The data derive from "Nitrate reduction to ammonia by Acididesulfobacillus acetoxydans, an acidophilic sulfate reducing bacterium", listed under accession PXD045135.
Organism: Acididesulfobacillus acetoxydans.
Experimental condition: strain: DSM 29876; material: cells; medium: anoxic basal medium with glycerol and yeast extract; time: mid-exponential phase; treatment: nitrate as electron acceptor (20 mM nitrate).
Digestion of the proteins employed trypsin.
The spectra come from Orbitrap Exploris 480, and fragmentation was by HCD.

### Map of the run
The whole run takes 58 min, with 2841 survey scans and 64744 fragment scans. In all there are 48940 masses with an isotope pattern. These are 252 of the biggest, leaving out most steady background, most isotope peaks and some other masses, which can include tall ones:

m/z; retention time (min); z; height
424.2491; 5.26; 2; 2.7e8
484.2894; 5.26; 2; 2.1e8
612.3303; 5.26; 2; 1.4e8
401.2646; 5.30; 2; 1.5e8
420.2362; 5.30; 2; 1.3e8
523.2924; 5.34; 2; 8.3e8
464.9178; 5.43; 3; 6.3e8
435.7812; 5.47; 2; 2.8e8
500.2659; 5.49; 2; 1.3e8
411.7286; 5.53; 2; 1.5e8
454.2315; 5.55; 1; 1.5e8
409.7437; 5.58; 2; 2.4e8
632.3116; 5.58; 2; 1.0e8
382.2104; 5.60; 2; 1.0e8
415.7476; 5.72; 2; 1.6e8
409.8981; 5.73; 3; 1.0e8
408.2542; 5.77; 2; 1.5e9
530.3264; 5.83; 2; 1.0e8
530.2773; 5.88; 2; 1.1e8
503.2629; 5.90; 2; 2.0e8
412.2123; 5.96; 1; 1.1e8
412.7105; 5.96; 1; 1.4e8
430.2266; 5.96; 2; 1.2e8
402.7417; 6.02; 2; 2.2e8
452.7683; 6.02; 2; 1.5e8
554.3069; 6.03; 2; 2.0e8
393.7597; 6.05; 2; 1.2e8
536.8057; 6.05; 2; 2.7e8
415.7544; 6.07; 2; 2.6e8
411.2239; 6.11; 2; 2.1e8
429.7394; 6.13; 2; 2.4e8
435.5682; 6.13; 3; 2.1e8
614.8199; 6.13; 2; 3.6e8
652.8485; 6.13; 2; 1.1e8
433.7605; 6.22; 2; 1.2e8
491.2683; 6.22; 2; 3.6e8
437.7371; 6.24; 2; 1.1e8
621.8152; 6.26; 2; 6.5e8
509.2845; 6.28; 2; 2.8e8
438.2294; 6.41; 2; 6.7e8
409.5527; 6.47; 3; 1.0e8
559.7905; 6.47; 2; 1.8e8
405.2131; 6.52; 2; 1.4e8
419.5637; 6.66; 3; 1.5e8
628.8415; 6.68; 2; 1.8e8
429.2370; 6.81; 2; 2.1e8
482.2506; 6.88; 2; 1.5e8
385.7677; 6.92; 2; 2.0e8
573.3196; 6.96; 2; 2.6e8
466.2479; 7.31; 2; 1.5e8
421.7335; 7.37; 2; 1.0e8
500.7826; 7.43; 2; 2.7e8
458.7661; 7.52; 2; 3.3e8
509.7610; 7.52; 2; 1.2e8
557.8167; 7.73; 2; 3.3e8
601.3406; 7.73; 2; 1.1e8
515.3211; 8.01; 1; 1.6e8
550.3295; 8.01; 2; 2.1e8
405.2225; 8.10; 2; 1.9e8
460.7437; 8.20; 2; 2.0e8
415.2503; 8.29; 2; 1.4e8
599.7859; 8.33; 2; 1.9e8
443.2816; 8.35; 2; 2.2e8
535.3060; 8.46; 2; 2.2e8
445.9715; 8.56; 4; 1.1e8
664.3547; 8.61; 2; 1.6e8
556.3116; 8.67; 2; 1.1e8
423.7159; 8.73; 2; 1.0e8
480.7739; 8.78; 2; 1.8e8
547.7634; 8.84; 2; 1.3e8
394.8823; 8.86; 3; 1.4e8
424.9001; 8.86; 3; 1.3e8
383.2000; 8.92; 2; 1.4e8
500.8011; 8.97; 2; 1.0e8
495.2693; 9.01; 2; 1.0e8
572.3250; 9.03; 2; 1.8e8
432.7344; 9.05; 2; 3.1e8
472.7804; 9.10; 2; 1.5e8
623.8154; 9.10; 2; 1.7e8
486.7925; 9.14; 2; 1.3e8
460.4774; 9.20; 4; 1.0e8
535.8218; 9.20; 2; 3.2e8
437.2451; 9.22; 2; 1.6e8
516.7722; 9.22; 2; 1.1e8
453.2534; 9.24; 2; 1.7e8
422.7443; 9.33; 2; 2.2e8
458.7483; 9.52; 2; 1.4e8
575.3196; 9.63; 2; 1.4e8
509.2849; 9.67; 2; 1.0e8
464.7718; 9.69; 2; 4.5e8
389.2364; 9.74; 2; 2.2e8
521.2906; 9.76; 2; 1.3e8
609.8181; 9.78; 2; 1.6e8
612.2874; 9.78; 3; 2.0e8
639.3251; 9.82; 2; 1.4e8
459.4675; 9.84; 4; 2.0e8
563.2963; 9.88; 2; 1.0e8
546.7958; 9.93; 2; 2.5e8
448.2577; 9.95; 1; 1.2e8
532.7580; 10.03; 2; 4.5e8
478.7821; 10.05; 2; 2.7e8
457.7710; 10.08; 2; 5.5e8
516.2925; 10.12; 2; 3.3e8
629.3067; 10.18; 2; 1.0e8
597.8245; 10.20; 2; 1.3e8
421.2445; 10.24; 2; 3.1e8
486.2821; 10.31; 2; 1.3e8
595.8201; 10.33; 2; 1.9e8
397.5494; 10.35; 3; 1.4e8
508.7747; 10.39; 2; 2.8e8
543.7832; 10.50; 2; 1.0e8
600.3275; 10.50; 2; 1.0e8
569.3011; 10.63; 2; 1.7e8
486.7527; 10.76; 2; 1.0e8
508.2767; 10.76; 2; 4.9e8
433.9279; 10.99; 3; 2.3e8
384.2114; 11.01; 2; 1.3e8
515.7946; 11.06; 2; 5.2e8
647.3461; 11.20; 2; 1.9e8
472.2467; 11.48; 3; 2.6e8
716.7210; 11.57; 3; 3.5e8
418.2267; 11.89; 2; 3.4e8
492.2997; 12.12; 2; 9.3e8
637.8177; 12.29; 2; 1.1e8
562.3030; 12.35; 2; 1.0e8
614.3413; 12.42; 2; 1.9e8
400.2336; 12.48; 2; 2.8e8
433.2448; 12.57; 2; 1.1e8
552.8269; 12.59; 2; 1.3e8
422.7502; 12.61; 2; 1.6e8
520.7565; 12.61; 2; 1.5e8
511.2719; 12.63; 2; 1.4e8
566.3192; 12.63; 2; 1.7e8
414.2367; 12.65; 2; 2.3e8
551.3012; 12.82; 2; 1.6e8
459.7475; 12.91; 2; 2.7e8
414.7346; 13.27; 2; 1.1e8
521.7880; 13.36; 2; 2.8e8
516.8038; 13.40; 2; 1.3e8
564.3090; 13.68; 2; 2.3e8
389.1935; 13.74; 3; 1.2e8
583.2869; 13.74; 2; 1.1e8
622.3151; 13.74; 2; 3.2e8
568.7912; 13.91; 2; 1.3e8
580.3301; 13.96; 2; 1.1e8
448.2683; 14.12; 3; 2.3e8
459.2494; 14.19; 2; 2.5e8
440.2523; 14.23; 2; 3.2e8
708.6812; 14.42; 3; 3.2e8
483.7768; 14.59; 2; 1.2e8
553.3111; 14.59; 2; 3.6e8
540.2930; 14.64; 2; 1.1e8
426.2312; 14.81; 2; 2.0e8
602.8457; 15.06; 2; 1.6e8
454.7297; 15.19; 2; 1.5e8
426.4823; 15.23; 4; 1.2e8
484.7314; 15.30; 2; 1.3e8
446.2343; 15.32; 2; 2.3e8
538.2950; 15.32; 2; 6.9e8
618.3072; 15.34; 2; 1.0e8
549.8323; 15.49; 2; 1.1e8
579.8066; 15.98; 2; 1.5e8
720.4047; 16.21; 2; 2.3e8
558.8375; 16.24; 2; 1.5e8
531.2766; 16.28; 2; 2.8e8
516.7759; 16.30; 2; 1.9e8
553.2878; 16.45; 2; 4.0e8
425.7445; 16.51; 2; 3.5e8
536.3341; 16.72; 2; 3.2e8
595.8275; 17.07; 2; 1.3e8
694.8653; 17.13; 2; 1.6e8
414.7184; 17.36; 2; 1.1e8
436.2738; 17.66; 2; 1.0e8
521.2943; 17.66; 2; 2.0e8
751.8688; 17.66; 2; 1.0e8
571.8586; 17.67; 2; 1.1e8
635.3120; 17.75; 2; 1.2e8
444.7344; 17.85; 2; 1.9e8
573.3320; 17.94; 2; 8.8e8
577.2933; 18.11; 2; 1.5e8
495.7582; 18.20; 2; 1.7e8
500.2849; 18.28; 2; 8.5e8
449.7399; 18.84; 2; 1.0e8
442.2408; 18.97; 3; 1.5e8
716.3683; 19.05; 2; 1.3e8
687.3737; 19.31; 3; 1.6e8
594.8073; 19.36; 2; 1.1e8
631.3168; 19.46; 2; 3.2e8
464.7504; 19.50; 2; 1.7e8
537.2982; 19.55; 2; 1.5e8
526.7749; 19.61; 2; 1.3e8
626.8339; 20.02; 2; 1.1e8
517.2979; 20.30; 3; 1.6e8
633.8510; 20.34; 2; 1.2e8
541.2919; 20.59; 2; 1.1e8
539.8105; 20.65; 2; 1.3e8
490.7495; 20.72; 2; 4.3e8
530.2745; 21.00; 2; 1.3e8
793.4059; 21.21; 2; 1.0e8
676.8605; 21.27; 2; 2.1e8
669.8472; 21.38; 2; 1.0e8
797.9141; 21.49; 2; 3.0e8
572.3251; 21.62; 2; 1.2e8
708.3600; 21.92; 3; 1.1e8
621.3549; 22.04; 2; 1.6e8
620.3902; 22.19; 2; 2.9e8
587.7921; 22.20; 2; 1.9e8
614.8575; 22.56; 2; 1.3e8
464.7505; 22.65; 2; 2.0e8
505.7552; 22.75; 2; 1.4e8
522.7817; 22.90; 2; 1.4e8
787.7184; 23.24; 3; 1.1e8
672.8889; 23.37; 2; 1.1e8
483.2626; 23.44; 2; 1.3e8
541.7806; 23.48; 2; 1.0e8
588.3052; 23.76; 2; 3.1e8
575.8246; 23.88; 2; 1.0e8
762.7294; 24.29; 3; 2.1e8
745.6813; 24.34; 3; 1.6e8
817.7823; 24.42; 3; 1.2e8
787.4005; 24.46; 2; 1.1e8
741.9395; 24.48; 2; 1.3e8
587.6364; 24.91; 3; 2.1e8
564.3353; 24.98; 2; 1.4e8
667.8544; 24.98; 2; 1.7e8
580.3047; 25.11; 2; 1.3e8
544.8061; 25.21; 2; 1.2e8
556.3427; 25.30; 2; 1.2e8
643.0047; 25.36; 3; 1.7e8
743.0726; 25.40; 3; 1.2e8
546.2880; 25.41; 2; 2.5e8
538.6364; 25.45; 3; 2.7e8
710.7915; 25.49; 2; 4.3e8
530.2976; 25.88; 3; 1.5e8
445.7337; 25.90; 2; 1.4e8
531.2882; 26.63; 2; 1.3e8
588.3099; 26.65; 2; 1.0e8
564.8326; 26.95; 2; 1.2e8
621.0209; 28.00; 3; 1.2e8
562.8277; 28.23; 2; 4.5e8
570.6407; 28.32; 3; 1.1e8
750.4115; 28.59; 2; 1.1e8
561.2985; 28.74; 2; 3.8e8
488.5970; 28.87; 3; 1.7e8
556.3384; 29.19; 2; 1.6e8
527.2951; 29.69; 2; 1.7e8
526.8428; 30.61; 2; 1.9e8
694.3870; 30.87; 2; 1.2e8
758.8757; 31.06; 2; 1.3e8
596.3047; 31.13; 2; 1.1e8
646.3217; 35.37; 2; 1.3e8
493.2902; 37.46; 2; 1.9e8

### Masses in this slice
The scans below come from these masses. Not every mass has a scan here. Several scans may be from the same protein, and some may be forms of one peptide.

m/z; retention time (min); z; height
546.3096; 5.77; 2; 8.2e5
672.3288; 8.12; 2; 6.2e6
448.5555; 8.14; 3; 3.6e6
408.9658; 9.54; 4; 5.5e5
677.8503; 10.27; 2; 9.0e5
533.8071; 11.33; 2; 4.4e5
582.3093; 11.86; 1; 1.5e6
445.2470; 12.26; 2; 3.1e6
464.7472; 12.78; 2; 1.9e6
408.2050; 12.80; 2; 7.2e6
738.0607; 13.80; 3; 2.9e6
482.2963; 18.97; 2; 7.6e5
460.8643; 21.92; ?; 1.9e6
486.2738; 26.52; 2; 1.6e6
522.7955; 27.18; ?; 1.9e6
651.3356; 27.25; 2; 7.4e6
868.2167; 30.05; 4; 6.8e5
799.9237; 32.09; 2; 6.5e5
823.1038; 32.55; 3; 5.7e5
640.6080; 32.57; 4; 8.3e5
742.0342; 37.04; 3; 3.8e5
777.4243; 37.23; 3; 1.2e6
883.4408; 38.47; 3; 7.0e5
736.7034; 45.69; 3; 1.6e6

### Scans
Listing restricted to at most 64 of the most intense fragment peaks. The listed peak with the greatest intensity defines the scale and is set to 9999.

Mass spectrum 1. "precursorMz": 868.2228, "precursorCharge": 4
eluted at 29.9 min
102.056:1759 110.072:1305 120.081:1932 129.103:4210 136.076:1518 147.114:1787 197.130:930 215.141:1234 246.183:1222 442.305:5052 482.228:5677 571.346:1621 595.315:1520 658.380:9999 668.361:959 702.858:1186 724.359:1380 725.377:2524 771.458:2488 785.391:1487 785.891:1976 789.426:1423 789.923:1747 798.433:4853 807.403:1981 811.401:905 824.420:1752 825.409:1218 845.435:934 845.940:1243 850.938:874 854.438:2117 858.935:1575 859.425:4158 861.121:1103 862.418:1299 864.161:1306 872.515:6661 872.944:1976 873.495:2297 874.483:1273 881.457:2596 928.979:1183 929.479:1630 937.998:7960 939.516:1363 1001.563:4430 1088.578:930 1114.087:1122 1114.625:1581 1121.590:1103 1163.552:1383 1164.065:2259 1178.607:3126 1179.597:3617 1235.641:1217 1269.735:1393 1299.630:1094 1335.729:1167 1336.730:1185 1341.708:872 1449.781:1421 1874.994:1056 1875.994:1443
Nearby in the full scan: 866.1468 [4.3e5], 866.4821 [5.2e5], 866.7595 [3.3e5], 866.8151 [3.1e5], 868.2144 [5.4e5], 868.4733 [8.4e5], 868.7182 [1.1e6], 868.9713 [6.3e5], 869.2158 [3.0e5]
Ions assigned: 102.056 (imm E), 110.072 (imm H), 120.081 (imm F), 129.103 (y1-H2O), 147.114 (y1), 197.130 (int PV), 215.141 (int TI), 246.183 (y2), 442.305 (y4), 482.228 (int PPSAE), 571.346 (y5), 595.315 (int PPSAEI), 658.380 (y6), 668.361 (b12++), 725.377 (b13++), 771.458 (y7), 789.426 (y15-H2O++), 789.923 (y15-NH3++), 798.433 (y15++), 824.420 (b15++), 872.515 (y8), 872.944 (b16-NH3++), 881.457 (b16++), 928.979 (b17-H2O++), 929.479 (b17-NH3++), 937.998 (b17++), 1001.563 (y9), 1114.087 (b21++), 1114.625 (y10), 1178.607 (b22++), 1335.729 (b12), 1336.730 (b12 isotope), 1874.994 (b17), 1875.994 (b17 isotope)
Peptide: VKPLHGQVFDVDNPTNLPPSAEIETISEPVVK (confidence 90%)
Protein: Elongation factor 4 (lepA, A0A8S0XA00)

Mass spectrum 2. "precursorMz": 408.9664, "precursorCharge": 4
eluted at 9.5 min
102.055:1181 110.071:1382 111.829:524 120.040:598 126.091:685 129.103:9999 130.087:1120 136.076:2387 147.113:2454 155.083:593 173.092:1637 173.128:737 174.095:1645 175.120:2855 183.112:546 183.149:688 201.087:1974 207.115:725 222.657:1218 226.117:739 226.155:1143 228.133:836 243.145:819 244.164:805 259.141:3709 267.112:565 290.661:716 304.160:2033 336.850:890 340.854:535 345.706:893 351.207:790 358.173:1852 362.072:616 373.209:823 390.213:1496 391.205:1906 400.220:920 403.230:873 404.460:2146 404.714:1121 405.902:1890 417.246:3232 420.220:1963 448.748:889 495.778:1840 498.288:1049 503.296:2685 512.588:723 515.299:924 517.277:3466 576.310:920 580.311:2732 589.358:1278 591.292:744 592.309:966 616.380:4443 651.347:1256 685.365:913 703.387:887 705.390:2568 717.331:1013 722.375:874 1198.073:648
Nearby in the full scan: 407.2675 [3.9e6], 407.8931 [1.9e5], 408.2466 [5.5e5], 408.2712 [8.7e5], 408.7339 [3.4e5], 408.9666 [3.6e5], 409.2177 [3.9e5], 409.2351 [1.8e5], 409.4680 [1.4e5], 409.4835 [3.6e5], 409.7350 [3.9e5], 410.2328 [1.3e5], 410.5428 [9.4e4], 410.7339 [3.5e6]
Ions assigned: 102.055 (imm E), 110.071 (imm H), 136.076 (imm Y), 173.092 (b3++), 175.120 (y1), 290.661 (y4++), 304.160 (y2), 400.220 (y3-NH3), 404.460 (p-H2O++++), 404.714 (p-NH3++++), 417.246 (y3), 517.277 (y9-NH3++), 576.310 (y10++), 580.311 (y4), 651.347 (y5), 722.375 (y6)
Peptide: SKEHTAEKAAYLER (confidence 99%)
Protein: AhpF (DEACI_0421, A0A8S0Y1W2)

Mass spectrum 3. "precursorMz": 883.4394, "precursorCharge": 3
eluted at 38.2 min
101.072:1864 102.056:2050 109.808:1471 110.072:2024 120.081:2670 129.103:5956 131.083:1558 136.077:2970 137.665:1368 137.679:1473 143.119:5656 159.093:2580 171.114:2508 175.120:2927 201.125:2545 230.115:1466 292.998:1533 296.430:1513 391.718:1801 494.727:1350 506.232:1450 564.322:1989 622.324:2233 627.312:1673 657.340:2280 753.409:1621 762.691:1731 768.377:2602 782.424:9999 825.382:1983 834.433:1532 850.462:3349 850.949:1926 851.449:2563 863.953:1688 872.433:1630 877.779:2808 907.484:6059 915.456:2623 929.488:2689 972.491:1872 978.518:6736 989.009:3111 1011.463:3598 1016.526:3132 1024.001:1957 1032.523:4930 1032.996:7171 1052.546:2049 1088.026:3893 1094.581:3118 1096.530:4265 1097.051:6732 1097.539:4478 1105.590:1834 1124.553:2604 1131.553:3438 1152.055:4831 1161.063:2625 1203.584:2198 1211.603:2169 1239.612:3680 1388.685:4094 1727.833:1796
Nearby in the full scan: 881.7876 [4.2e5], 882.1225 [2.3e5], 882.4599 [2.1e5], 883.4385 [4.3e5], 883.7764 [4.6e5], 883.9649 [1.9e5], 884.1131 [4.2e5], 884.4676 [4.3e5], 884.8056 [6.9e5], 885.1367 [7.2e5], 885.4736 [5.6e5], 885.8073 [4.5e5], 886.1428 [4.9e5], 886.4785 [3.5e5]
Ions assigned: 101.072 (imm Q), 102.056 (imm E), 120.081 (imm F), 136.077 (imm Y), 143.119 (a2), 171.114 (b2), 175.120 (y1), 230.115 (int TQ), 391.718 (y6++), 782.424 (y6), 850.949 (y14++), 851.449 (y14++ isotope), 877.779 (p-NH3+++), 915.456 (y15++), 929.488 (y7), 989.009 (y16++), 1016.526 (y8), 1024.001 (y17-NH3++), 1032.523 (y17++), 1088.026 (y18-NH3++), 1096.530 (y18++), 1131.553 (y9), 1152.055 (y19-NH3++), 1239.612 (y21++), 1388.685 (y11)
Peptide: GLGTQQSFENVVEKDSFPYSFLR (confidence 99%)
Protein: Endolytic murein transglycosylase (mltG, A0A8S0W3D7)

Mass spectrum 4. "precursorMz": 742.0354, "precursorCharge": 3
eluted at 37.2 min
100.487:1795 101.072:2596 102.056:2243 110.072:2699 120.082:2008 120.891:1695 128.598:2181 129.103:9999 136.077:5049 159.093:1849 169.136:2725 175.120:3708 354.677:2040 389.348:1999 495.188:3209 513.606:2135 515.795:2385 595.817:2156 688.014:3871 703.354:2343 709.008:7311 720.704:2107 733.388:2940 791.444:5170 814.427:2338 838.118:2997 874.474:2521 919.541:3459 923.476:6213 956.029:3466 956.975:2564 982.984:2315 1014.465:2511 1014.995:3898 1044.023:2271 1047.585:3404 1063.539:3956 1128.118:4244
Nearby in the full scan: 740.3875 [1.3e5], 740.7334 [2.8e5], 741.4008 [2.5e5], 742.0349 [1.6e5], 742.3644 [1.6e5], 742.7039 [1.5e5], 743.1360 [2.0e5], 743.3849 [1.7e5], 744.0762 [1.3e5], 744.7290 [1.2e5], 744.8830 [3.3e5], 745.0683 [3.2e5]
Ions assigned: 101.072 (imm Q), 102.056 (imm E), 120.082 (imm F), 169.136 (a2), 175.120 (y1), 515.795 (y8-NH3++), 709.008 (y18+++), 720.704 (p-CH4SO+++), 733.388 (y12++), 791.444 (y6), 919.541 (y7), 956.975 (y16++), 1014.465 (y17++), 1047.585 (y8)
Peptide: VPDNSDMM(+15.99)TAVQKFENLLR (confidence 65%); VPDNSDM(+15.99)MTAVQKFENLLR (confidence 25%)
These differ only in where the modification sits.
Protein: Periplasmic binding protein domain (DEACI_1349, A0A8S0WXK9)

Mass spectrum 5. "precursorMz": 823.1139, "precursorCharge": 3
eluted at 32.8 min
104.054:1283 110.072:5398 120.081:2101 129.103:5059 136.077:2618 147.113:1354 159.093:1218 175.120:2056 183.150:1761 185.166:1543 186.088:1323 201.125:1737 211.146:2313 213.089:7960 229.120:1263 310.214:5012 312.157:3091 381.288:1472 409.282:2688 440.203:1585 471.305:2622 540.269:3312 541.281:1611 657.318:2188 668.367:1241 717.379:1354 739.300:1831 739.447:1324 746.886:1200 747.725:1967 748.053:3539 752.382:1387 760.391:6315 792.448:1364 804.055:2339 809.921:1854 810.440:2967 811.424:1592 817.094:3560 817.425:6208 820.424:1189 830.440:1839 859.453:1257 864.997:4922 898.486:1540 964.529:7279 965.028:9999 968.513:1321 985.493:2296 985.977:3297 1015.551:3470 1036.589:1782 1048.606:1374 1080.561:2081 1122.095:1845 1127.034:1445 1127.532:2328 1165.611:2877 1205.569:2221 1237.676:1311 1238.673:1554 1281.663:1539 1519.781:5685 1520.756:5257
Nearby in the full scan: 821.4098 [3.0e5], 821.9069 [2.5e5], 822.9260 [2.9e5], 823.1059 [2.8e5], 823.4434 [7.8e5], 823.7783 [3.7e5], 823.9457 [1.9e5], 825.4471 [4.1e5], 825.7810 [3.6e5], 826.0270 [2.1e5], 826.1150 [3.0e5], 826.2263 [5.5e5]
Ions assigned: 110.072 (imm H), 129.103 (y1-H2O), 147.113 (y1), 159.093 (imm W), 201.125 (a2), 229.120 (b2), 310.214 (int VPL), 312.157 (int PDV), 409.282 (int VPLV), 540.269 (b5), 739.447 (y5), 760.391 (y12++), 809.921 (y13++), 817.094 (p-H2O+++), 817.425 (p-NH3+++), 859.453 (y14++), 964.529 (y16++), 965.028 (y16++ isotope), 1080.561 (y8), 1519.781 (y12)
Peptide: LDPDVPLVVPEVNPEDIRWHK (confidence 90%)
Protein: Aspartate-semialdehyde dehydrogenase (asd, A0A8S0WH87)

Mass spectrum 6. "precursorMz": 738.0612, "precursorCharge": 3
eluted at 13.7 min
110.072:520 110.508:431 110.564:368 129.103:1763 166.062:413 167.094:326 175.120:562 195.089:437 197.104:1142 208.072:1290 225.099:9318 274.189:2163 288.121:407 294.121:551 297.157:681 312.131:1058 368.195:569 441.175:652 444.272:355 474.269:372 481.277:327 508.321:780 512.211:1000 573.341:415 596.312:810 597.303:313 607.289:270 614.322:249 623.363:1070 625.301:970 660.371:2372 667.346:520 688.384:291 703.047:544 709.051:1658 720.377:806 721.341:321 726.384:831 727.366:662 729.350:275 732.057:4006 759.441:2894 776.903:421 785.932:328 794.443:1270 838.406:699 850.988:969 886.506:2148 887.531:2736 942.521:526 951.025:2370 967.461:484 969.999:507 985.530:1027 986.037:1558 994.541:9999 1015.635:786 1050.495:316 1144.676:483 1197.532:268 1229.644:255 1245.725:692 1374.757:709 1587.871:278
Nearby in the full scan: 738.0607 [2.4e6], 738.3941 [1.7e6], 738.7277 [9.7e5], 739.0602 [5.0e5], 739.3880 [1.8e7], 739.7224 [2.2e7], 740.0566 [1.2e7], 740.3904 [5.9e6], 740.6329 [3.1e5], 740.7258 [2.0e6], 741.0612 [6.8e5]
Ions assigned: 110.072 (imm H), 175.120 (y1), 197.104 (a2), 225.099 (b2), 274.189 (y2), 288.121 (int SEA), 294.121 (b3-H2O), 312.131 (b3), 441.175 (b4), 444.272 (y8++), 474.269 (y4), 508.321 (y9++), 512.211 (b5), 573.341 (y5), 597.303 (a6), 607.289 (b6-H2O), 623.363 (y11++), 625.301 (b6), 660.371 (y6), 709.051 (y19+++), 721.341 (b7-H2O), 727.366 (b13++), 732.057 (p-H2O+++), 759.441 (y7), 776.903 (b14++), 785.932 (y14-NH3++), 794.443 (y14++), 838.406 (b8), 850.988 (y15++), 886.506 (y16++), 887.531 (y8), 942.521 (y17-NH3++), 951.025 (y17++), 967.461 (b9), 969.999 (b18++), 985.530 (y18-H2O++), 986.037 (y18-NH3++), 994.541 (y18++), 1015.635 (y9), 1050.495 (b10-H2O), 1144.676 (y10), 1197.532 (b11), 1245.725 (y11), 1374.757 (y12), 1587.871 (y14)
Peptide: SHSEALNVETEKKVSVAEVR (confidence 99%)
Protein: Aspartate-semialdehyde dehydrogenase (asd, A0A8S0WH87)

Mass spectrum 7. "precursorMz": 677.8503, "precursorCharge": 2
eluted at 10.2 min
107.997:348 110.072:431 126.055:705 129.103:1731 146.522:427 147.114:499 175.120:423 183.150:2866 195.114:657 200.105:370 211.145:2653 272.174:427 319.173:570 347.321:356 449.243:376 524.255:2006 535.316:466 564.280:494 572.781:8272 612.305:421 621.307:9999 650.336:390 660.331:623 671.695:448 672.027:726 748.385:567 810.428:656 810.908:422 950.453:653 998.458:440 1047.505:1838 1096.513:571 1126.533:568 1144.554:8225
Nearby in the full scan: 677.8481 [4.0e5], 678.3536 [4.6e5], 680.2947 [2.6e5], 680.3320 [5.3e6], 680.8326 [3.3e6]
Ions assigned: 129.103 (y1-H2O), 147.114 (y1), 183.150 (a2), 195.114 (int PP), 211.145 (b2), 524.255 (y10++), 535.316 (y5), 572.781 (y11++), 612.305 (y12-H2O++), 621.307 (y12++), 650.336 (y6), 950.453 (y9), 1047.505 (y10), 1126.533 (y11-H2O), 1144.554 (y11)
Peptide: IPPPQGDDSTSLK (confidence 99%)
Protein: Elongation factor 4 (lepA, A0A8S0XA00)

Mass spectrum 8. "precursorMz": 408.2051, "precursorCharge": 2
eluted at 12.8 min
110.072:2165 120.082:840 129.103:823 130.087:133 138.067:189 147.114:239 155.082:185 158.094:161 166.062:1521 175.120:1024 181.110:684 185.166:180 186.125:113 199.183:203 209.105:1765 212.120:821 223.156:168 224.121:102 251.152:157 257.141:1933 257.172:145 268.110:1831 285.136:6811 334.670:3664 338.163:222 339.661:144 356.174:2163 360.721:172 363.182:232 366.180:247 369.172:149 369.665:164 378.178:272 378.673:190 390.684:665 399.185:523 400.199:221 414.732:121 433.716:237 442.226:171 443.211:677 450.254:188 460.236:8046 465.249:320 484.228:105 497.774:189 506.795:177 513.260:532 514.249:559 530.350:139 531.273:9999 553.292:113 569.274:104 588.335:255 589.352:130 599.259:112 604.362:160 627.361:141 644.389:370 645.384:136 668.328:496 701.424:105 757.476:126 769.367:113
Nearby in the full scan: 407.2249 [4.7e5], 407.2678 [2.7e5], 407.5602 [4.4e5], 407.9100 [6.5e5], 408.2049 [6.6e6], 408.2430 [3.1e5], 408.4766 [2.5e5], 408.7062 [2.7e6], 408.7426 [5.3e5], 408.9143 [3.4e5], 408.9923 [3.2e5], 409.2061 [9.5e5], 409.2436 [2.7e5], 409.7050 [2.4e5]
Ions assigned: 110.072 (imm H), 120.082 (imm F), 155.082 (int PG), 158.094 (y1-NH3), 175.120 (y1), 181.110 (int HA-CO), 209.105 (int HA), 257.141 (a2), 285.136 (b2), 334.670 (y6++), 338.163 (b3-H2O), 356.174 (b3), 363.182 (y3), 442.226 (y4-H2O), 443.211 (y4-NH3), 460.236 (y4), 514.249 (y5-NH3), 531.273 (y5), 668.328 (y6)
Peptide: FHAPGMR (confidence 99%)
Protein: Aspartate-semialdehyde dehydrogenase (asd, A0A8S0WH87)

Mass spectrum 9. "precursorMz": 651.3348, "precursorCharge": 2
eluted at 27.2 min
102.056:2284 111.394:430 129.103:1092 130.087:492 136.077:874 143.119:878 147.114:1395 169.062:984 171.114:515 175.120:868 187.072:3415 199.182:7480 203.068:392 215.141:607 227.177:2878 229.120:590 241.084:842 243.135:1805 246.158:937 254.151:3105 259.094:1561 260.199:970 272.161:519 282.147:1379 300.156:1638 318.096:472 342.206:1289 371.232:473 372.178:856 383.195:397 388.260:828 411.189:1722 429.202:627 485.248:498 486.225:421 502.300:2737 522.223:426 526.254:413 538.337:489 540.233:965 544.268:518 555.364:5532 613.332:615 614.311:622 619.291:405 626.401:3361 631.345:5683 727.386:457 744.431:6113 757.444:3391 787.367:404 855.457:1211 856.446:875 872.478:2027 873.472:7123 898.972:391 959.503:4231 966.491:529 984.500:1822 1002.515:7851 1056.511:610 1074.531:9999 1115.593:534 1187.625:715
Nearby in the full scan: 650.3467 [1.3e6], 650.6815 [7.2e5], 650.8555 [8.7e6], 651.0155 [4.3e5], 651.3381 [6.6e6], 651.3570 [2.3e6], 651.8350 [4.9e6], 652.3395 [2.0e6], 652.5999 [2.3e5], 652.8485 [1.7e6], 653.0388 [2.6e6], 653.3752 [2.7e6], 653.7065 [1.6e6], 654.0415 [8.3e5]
Ions assigned: 102.056 (a1), 129.103 (y1-H2O), 130.087 (y1-NH3), 143.119 (int GI-CO), 147.114 (y1), 169.062 (b2-H2O), 171.114 (int GI), 187.072 (b2), 215.141 (int IE-CO), 241.084 (int EE-H2O), 243.135 (int IE), 259.094 (int EE), 260.199 (y2), 272.161 (a3), 282.147 (b3-H2O), 300.156 (b3), 371.232 (y3-NH3), 372.178 (int IEE), 388.260 (y3), 411.189 (b4-H2O), 429.202 (b4), 486.225 (int ELEN), 502.300 (y4), 540.233 (b5-H2O), 613.332 (y5-H2O), 614.311 (y5-NH3), 631.345 (y5), 744.431 (y6), 855.457 (y7-H2O), 856.446 (y7-NH3), 873.472 (y7), 984.500 (y8-H2O), 1002.515 (y8), 1115.593 (y9)
Peptide: EGIEELENQLK (confidence 99%)
Protein: Aspartate-semialdehyde dehydrogenase (asd, A0A8S0WH87)
Probable co-eluting peptide: LLDSDMAPLVAR/2 at m/z 650.86, with 175.120 (y1), 227.177 (b2), 246.158 (y2), 342.206 (b3), 544.268 (b5), 555.364 (y5), 626.401 (y6), 757.444 (y7), 959.503 (y9), 1074.531 (y10)

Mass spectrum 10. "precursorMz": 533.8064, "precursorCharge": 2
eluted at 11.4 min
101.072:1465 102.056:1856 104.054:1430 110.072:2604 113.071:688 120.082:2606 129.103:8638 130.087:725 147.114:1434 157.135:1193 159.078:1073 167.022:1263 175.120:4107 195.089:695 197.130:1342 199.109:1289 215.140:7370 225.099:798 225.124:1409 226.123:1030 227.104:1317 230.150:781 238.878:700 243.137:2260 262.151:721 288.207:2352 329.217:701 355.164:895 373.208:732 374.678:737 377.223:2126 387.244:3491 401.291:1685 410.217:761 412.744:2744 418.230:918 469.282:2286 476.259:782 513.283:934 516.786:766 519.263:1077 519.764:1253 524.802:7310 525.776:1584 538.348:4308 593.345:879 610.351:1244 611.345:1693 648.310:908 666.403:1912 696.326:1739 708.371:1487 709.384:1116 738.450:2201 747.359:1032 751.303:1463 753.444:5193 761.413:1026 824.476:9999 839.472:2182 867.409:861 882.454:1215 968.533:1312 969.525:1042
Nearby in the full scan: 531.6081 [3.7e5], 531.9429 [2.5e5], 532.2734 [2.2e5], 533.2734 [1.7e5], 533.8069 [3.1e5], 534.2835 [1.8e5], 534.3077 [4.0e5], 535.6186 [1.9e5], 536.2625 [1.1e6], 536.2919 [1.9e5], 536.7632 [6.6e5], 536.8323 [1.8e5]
Ions assigned: 101.072 (imm Q), 102.056 (a1), 110.072 (imm H), 159.078 (int AS), 175.120 (y1), 215.140 (a2), 225.124 (b2-H2O), 243.137 (b2), 288.207 (y2), 377.223 (y6++), 401.291 (y3), 412.744 (y7++), 469.282 (y8++), 524.802 (p-H2O++), 538.348 (y4), 648.310 (b6-H2O), 666.403 (y5), 753.444 (y6), 761.413 (b7-H2O), 824.476 (y7)
Peptide: ELASQHLIR (confidence 99%)
Protein: Endolytic murein transglycosylase (mltG, A0A8S0W3D7)

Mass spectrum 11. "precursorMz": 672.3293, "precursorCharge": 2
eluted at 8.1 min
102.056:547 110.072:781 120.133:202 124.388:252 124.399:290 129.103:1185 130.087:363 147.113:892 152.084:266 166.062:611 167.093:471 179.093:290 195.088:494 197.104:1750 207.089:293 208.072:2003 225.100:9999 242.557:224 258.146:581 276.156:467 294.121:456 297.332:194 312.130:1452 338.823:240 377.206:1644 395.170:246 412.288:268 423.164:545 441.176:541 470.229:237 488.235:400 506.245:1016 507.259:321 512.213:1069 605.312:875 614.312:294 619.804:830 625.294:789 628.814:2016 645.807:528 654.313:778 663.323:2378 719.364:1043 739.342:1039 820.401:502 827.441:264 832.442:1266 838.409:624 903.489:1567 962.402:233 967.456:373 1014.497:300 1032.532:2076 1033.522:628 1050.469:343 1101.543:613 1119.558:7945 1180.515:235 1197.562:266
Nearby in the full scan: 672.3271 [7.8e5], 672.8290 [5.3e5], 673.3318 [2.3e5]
Compared with scan 6, this peptide measures about 868.52 Da lighter. Recurring here: scan 6's b2, b3, b4, b5, b6, b8 and b9. Shifted by that mass: that scan's y9 to 147.113 (y1 here), y10 to 276.156 (y2 here), y11 to 377.206 (y3 here), y12 to 506.245 (y4 here), y14 to 719.364 (y6 here).
Ions assigned: 102.056 (imm E), 110.072 (imm H), 129.103 (y1-H2O), 130.087 (y1-NH3), 147.113 (y1), 197.104 (a2), 207.089 (b2-H2O), 225.100 (b2), 258.146 (y2-H2O), 276.156 (y2), 294.121 (b3-H2O), 312.130 (b3), 377.206 (y3), 423.164 (b4-H2O), 441.176 (b4), 488.235 (y4-H2O), 506.245 (y4), 512.213 (b5), 605.312 (y5), 619.804 (y11-H2O++), 625.294 (b6), 628.814 (y11++), 663.323 (p-H2O++), 719.364 (y6), 739.342 (b7), 820.401 (b8-H2O), 832.442 (y7), 838.409 (b8), 903.489 (y8), 967.456 (b9), 1014.497 (y9-H2O), 1032.532 (y9), 1101.543 (y10-H2O), 1119.558 (y10), 1180.515 (b11-NH3), 1197.562 (b11)
Peptide: SHSEALNVETEK (confidence 99%)
Protein: Aspartate-semialdehyde dehydrogenase (asd, A0A8S0WH87)

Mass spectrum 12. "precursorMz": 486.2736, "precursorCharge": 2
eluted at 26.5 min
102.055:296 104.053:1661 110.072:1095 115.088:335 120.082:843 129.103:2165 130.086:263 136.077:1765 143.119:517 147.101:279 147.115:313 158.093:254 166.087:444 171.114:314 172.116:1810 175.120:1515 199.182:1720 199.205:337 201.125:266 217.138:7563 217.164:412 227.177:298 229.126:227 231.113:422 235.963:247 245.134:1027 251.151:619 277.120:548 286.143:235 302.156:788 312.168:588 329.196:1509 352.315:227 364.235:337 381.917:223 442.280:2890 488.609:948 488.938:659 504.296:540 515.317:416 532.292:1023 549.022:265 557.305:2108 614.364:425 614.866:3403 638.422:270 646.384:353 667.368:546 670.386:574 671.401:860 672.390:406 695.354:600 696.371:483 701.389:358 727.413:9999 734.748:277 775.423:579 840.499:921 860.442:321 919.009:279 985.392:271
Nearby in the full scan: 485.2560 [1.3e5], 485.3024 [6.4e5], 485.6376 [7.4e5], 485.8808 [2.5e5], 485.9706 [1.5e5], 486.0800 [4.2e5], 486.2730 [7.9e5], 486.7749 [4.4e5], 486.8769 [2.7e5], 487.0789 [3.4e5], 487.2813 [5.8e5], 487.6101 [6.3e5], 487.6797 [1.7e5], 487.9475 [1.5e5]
Ions assigned: 104.053 (imm M), 143.119 (int IG-CO), 158.093 (y1-NH3), 171.114 (int IG), 175.120 (y1), 217.138 (a2), 245.134 (b2), 286.143 (int GLD), 302.156 (b3), 312.168 (y3-NH3), 329.196 (y3), 442.280 (y4), 557.305 (y5), 670.386 (y6), 727.413 (y7), 840.499 (y8)
Peptide: MIGLDIPGR (confidence 99%)
Protein: AhpF (DEACI_0421, A0A8S0Y1W2)

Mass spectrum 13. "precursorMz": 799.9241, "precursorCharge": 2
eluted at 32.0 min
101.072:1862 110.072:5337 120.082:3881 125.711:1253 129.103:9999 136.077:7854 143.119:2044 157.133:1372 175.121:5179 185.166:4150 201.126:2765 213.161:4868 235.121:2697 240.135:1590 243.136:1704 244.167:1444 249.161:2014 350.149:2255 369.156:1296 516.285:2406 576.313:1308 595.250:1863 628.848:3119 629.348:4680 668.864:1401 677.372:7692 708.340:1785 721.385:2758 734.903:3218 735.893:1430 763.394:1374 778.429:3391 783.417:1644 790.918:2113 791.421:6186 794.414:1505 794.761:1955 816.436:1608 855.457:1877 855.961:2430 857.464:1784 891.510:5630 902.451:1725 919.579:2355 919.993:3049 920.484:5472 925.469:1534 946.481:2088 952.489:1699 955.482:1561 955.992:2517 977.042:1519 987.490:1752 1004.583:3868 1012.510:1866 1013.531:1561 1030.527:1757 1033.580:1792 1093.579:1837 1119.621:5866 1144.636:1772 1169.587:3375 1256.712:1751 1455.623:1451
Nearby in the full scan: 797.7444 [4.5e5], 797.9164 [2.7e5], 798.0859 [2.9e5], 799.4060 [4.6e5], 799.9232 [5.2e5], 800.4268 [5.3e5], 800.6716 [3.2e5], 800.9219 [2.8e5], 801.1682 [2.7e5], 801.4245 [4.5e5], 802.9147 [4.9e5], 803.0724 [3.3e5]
Ions assigned: 101.072 (imm Q), 110.072 (imm H), 120.082 (imm F), 175.121 (y1), 350.149 (int PHD), 595.250 (b6), 628.848 (y10++), 629.348 (y10++ isotope), 668.864 (y11-NH3++), 677.372 (y11++), 708.340 (b7), 778.429 (y6), 790.918 (p-H2O++), 791.421 (p-NH3++), 891.510 (y7), 1004.583 (y8), 1119.621 (y9)
Peptide: GTSPHDIINTFLQR (confidence 99%)
Protein: Endolytic murein transglycosylase (mltG, A0A8S0W3D7)

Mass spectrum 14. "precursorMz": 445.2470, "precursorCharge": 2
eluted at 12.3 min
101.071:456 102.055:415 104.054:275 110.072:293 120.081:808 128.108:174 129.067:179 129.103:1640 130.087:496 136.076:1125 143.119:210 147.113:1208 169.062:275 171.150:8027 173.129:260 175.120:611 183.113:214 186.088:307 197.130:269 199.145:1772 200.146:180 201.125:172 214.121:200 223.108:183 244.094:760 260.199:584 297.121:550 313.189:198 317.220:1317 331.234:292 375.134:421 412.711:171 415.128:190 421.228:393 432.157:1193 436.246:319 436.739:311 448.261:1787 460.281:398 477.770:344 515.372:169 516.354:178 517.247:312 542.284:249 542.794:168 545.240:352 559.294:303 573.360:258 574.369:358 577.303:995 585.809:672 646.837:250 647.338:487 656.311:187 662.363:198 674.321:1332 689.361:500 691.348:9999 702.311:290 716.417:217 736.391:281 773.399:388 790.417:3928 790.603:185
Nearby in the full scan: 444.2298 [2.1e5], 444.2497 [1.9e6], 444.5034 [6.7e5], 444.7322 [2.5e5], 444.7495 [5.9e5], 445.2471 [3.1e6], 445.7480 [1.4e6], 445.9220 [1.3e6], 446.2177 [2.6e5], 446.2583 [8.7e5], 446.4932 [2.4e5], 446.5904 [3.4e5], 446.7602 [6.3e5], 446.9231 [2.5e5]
Ions assigned: 102.055 (imm E), 104.054 (imm M), 129.103 (y1-H2O), 130.087 (y1-NH3), 147.113 (y1), 171.150 (a2), 199.145 (b2), 214.121 (int VN), 244.094 (int NE), 260.199 (y2), 313.189 (b3), 317.220 (y3), 375.134 (int NEM), 432.157 (int NEMG), 436.246 (p-H2O++), 448.261 (y4), 559.294 (y5-H2O), 577.303 (y5), 674.321 (y6-NH3), 691.348 (y6), 790.417 (y7)
Peptide: VVNEMGLK (confidence 99%)
Protein: Periplasmic binding protein domain (DEACI_1349, A0A8S0WXK9)

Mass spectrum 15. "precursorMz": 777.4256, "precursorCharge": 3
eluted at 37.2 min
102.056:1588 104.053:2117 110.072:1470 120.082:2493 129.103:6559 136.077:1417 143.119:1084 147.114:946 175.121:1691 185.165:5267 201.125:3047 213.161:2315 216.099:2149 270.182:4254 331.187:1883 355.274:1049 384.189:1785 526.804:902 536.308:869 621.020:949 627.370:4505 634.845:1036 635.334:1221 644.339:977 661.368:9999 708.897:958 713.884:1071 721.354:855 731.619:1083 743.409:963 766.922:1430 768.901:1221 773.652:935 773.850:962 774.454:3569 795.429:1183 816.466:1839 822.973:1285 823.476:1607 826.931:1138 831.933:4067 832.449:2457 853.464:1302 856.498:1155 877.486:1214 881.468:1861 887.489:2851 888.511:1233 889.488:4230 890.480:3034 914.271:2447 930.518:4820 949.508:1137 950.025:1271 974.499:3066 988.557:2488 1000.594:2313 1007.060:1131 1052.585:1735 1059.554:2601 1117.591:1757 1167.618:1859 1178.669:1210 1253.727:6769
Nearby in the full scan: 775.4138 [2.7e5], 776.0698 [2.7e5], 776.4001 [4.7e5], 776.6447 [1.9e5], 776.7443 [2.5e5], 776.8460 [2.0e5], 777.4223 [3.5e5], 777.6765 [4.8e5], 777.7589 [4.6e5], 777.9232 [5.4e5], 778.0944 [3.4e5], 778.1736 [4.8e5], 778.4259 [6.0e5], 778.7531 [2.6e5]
Ions assigned: 102.056 (imm E), 104.053 (imm M), 136.077 (imm Y), 175.121 (y1), 185.165 (a2), 213.161 (b2), 270.182 (b3), 627.370 (y12++), 708.897 (y13++), 816.466 (y7), 831.933 (y15++), 881.468 (y16++), 887.489 (y8), 974.499 (y18++), 1000.594 (y9), 1059.554 (y20++), 1253.727 (y12)
Peptide: VIGLGEVMDYPGVLAGKEDLVR (confidence 99%)
Protein: Adenine deaminase (ade, A0A8S0WR00)
Probable co-eluting peptide: SQSVKPPELVIKPVQNDMEVDIPEFLR/4 at m/z 777.67, with 216.099 (b2), 661.368 (y5), 774.454 (y6), 889.488 (y7), 988.557 (y8), 1117.591 (y9)

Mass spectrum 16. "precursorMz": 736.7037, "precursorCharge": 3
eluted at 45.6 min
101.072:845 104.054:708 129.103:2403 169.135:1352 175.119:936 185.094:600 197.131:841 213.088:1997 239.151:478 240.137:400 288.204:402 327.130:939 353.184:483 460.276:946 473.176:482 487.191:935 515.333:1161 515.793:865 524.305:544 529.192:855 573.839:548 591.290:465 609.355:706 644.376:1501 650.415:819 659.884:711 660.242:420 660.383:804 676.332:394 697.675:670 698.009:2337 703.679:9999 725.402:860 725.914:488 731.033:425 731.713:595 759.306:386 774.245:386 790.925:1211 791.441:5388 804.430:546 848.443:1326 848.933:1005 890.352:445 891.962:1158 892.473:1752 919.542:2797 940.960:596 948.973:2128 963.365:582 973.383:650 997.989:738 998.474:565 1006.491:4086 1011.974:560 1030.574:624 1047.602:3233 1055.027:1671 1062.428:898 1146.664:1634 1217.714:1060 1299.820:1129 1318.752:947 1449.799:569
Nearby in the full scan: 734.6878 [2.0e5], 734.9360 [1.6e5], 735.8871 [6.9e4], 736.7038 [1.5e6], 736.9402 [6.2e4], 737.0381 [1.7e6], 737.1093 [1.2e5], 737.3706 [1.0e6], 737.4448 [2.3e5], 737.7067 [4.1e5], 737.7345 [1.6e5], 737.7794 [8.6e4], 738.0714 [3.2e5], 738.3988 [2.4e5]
Ions assigned: 101.072 (imm Q), 104.054 (imm M), 169.135 (a2), 175.119 (y1), 185.094 (int PD-CO), 197.131 (b2), 213.088 (int PD), 288.204 (y2), 327.130 (int PDN), 460.276 (y7++), 515.333 (y4), 515.793 (y8-NH3++), 524.305 (y8++), 529.192 (int PDNSD), 573.839 (y9++), 609.355 (y10++), 644.376 (y5), 659.884 (y11++), 660.383 (y11++ isotope), 703.679 (y18+++), 725.402 (y12++), 731.033 (p-NH3+++), 759.306 (b7), 790.925 (y13++), 791.441 (y6), 848.443 (y14++), 890.352 (b8), 891.962 (y15++), 919.542 (y7), 948.973 (y16++), 973.383 (b9-H2O), 997.989 (y17-NH3++), 1006.491 (y17++), 1030.574 (y8-NH3), 1047.602 (y8), 1055.027 (y18++), 1062.428 (b10), 1146.664 (y9), 1217.714 (y10), 1318.752 (y11), 1449.799 (y12)
Peptide: VPDNSDMMTAVQKFENLLR (confidence 99%)
Protein: Periplasmic binding protein domain (DEACI_1349, A0A8S0WXK9)

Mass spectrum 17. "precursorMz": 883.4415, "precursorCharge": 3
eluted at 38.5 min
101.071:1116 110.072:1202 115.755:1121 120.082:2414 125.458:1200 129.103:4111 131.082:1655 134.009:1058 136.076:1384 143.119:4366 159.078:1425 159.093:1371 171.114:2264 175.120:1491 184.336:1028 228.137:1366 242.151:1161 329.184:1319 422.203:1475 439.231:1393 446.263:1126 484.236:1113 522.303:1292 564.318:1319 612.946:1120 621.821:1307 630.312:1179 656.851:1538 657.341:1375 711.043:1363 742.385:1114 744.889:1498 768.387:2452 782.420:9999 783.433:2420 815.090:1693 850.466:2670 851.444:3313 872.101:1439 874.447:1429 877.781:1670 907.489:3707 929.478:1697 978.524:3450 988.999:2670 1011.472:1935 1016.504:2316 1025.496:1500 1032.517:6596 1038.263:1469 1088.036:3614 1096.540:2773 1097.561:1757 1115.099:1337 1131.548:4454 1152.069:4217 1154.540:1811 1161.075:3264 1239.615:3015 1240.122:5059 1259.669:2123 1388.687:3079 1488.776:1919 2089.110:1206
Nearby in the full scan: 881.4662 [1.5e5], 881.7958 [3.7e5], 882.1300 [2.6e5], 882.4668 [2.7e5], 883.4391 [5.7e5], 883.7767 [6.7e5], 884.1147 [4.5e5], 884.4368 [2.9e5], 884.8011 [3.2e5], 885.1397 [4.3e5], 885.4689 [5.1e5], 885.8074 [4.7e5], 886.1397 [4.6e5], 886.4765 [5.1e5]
The same precursor as scan 3 and at about the same time. Recurring here: scan 3's y7, y8, y9, y11, y16++, y17++, y18++ and y21++.
Ions assigned: 101.071 (imm Q), 120.082 (imm F), 131.082 (int GT-CO), 136.076 (imm Y), 143.119 (a2), 159.078 (int GT), 171.114 (b2), 175.120 (y1), 228.137 (b3), 329.184 (b4), 439.231 (b5-H2O), 522.303 (y4), 621.821 (y10-NH3++), 630.312 (y10++), 782.420 (y6), 929.478 (y7), 988.999 (y16++), 1016.504 (y8), 1032.517 (y17++), 1088.036 (y18-NH3++), 1096.540 (y18++), 1131.548 (y9), 1152.069 (y19-NH3++), 1239.615 (y21++), 1240.122 (y21++ isotope), 1388.687 (y11)
Peptide: GLGTQQSFENVVEKDSFPYSFLR (confidence 99%)
Protein: Endolytic murein transglycosylase (mltG, A0A8S0W3D7)

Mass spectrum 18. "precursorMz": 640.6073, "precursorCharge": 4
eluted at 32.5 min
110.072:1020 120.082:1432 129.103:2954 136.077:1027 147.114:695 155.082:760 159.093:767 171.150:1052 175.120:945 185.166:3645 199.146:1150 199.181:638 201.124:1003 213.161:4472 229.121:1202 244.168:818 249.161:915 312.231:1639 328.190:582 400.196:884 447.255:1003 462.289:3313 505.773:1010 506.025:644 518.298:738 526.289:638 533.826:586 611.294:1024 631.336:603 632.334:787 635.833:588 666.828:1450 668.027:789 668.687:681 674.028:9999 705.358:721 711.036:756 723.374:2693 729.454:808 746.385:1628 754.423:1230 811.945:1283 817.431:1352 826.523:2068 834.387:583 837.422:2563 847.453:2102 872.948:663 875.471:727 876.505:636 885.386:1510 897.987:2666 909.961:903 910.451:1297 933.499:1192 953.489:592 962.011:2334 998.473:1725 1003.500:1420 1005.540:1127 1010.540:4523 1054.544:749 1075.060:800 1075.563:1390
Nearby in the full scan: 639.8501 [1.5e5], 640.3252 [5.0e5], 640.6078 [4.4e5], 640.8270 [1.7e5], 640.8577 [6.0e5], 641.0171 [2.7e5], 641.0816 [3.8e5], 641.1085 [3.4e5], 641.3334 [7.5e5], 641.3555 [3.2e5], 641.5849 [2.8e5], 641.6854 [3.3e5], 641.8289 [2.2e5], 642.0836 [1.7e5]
Ions assigned: 110.072 (imm H), 155.082 (int PG), 171.150 (int VV-CO), 175.120 (y1), 185.166 (a2), 199.146 (int VV), 201.124 (int VE-CO), 213.161 (b2), 229.121 (int VE), 312.231 (b3), 328.190 (int VVE), 674.028 (y19+++), 754.423 (y13++), 811.945 (y14++), 847.453 (y15++), 897.987 (y16++), 933.499 (y17++), 953.489 (y18-NH3++), 962.011 (y18++), 1010.540 (y19++), 1075.060 (y20++), 1075.563 (y20++ isotope)
Peptide: VLVVEPGATADEVGRELASQHLIR (confidence 90%)
Protein: Endolytic murein transglycosylase (mltG, A0A8S0W3D7)

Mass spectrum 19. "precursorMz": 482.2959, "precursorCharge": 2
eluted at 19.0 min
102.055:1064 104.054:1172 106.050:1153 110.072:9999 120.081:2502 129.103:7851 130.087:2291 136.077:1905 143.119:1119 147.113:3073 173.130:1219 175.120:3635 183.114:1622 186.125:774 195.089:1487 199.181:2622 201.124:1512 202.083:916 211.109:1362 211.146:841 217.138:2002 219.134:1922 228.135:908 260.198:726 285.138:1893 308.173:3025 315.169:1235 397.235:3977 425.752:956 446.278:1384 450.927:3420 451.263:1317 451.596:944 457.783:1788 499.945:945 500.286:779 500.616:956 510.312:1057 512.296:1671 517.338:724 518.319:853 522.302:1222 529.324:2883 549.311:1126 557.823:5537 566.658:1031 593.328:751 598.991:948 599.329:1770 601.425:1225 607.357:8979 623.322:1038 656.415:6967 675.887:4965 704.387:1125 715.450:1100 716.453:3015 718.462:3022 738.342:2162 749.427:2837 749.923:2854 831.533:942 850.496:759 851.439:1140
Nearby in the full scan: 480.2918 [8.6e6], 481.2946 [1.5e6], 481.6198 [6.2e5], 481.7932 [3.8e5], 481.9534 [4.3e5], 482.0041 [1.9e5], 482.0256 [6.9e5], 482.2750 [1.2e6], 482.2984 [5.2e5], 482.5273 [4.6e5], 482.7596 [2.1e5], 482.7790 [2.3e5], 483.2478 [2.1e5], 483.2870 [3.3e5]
Ions assigned: 110.072 (imm H), 129.103 (y1-H2O), 130.087 (y1-NH3), 143.119 (a2), 147.113 (y1), 260.198 (y2), 308.173 (b3), 425.752 (y7++), 446.278 (y3), 510.312 (int PIWL), 656.415 (y5), 704.387 (b6), 850.496 (y7)
Peptide: IGHPIWLK (confidence 99%)
Protein: Periplasmic binding protein domain (DEACI_1349, A0A8S0WXK9)

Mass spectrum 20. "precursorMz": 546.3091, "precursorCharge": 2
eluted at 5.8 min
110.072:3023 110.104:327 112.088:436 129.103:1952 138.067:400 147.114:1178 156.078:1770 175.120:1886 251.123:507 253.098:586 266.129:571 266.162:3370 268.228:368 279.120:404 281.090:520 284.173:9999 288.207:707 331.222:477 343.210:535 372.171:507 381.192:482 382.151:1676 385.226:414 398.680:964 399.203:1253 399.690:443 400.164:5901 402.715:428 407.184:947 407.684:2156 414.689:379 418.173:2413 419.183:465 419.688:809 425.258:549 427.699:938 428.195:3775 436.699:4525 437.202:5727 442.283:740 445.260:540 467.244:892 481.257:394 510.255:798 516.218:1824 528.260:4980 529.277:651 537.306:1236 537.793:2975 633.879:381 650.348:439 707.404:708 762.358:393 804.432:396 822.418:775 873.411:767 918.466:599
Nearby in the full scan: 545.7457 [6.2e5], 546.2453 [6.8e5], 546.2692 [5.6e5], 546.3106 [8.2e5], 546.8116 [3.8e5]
Ions assigned: 110.072 (imm H), 112.088 (imm R-NH3), 175.120 (y1), 288.207 (y2), 385.226 (b3), 402.715 (b8++), 425.258 (y4-NH3), 442.283 (y4), 481.257 (y9-NH3++), 537.306 (p-H2O++), 537.793 (p-NH3++), 650.348 (b6), 707.404 (y7), 804.432 (b8)
Peptide: LRDGHAPGIR (confidence 99%)
Protein: Adenine deaminase (ade, A0A8S0WR00)

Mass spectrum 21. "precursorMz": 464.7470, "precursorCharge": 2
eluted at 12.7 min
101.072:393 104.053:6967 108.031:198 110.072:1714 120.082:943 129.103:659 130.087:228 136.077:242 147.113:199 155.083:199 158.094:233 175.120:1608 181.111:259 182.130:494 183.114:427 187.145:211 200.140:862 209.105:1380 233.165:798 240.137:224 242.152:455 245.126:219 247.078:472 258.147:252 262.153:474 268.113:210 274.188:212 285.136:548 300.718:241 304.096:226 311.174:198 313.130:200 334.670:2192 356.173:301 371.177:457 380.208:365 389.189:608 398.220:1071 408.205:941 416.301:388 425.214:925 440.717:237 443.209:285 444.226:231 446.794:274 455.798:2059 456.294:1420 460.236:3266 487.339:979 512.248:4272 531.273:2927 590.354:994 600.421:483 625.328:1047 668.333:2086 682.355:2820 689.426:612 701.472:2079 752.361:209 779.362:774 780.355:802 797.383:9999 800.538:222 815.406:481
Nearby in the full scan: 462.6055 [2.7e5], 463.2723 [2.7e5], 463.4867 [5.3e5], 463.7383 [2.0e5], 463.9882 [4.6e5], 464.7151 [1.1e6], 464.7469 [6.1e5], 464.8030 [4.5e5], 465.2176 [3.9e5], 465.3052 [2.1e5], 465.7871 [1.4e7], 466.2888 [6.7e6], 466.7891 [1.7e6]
Relative to scan 8, this peptide measures about 113.08 Da heavier. The two peak together, so the shorter may have broken off the longer in the ion source. Shared peaks include that scan's y1, y4, y5, y6 and y6++. Shifted by that mass: scan 8's b2 to 398.220 (b3 here).
Ions assigned: 104.053 (imm M), 110.072 (imm H), 120.082 (imm F), 158.094 (y1-NH3), 175.120 (y1), 233.165 (a2), 334.670 (y6++), 356.173 (int FHA), 380.208 (b3-H2O), 398.220 (b3), 408.205 (y7++), 443.209 (y4-NH3), 460.236 (y4), 531.273 (y5), 668.333 (y6), 815.406 (y7)
Peptide: IFHAPGMR (confidence 98%)
Protein: Aspartate-semialdehyde dehydrogenase (asd, A0A8S0WH87)
Probable co-eluting peptide: QVTLAIKR/2 at m/z 464.80, with 416.301 (y3), 487.339 (y4), 600.421 (y5), 701.472 (y6), 800.538 (y7)

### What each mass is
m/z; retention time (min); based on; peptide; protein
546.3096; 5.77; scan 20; LRDGHAPGIR; ade
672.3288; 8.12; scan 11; SHSEALNVETEK; asd
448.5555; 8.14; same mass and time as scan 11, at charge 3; SHSEALNVETEK; asd
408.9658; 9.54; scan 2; SKEHTAEKAAYLER; AhpF (A0A8S0Y1W2)
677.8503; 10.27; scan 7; IPPPQGDDSTSLK; lepA
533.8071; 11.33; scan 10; ELASQHLIR; mltG
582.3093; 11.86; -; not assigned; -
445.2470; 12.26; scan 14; VVNEMGLK; Periplasmic binding protein domain (A0A8S0WXK9)
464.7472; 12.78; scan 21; IFHAPGMR; asd
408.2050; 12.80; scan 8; FHAPGMR; asd
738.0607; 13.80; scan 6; SHSEALNVETEKKVSVAEVR; asd
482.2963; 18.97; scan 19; IGHPIWLK; Periplasmic binding protein domain (A0A8S0WXK9)
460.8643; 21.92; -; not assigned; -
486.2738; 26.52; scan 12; MIGLDIPGR; AhpF (A0A8S0Y1W2)
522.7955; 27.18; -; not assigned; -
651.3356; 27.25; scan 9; EGIEELENQLK; asd
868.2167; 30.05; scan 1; VKPLHGQVFDVDNPTNLPPSAEIETISEPVVK; lepA
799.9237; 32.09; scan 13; GTSPHDIINTFLQR; mltG
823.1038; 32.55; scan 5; LDPDVPLVVPEVNPEDIRWHK; asd
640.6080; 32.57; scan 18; VLVVEPGATADEVGRELASQHLIR; mltG
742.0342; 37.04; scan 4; VPDNSDMM(+15.99)TAVQKFENLLR (site uncertain); Periplasmic binding protein domain (A0A8S0WXK9)
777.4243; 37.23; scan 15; VIGLGEVMDYPGVLAGKEDLVR; ade
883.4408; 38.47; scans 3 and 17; GLGTQQSFENVVEKDSFPYSFLR; mltG
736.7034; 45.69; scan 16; VPDNSDMMTAVQKFENLLR; Periplasmic binding protein domain (A0A8S0WXK9)

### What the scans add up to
- Scans 1 and 7: 2 peptides of Elongation factor 4 (lepA, A0A8S0XA00). These scans cover residues 184-196 and 378-409 of its 601 residues.
- Scans 2 and 12: 2 peptides of AhpF (DEACI_0421, A0A8S0Y1W2). These scans cover residues 19-27 and 95-108 of its 176 residues.
- Scans 3, 10, 13, 17 and 18: 4 peptides of Endolytic murein transglycosylase (mltG, A0A8S0W3D7). These scans cover residues 46-69, 137-159 and 182-195 of its 340 residues.
- Scans 4, 14, 16 and 19: 3 peptides of Periplasmic binding protein domain (DEACI_1349, A0A8S0WXK9). These scans cover residues 49-56, 201-219 and 241-248 of its 330 residues.
- Scans 5, 6, 8, 9, 11 and 21: 6 peptides of Aspartate-semialdehyde dehydrogenase (asd, A0A8S0WH87). These scans cover residues 98-118, 161-171, 218-225 and 238-257 of its 330 residues.
- Scans 15 and 20: 2 peptides of Adenine deaminase (ade, A0A8S0WR00). These scans cover residues 185-206 and 214-223 of its 647 residues.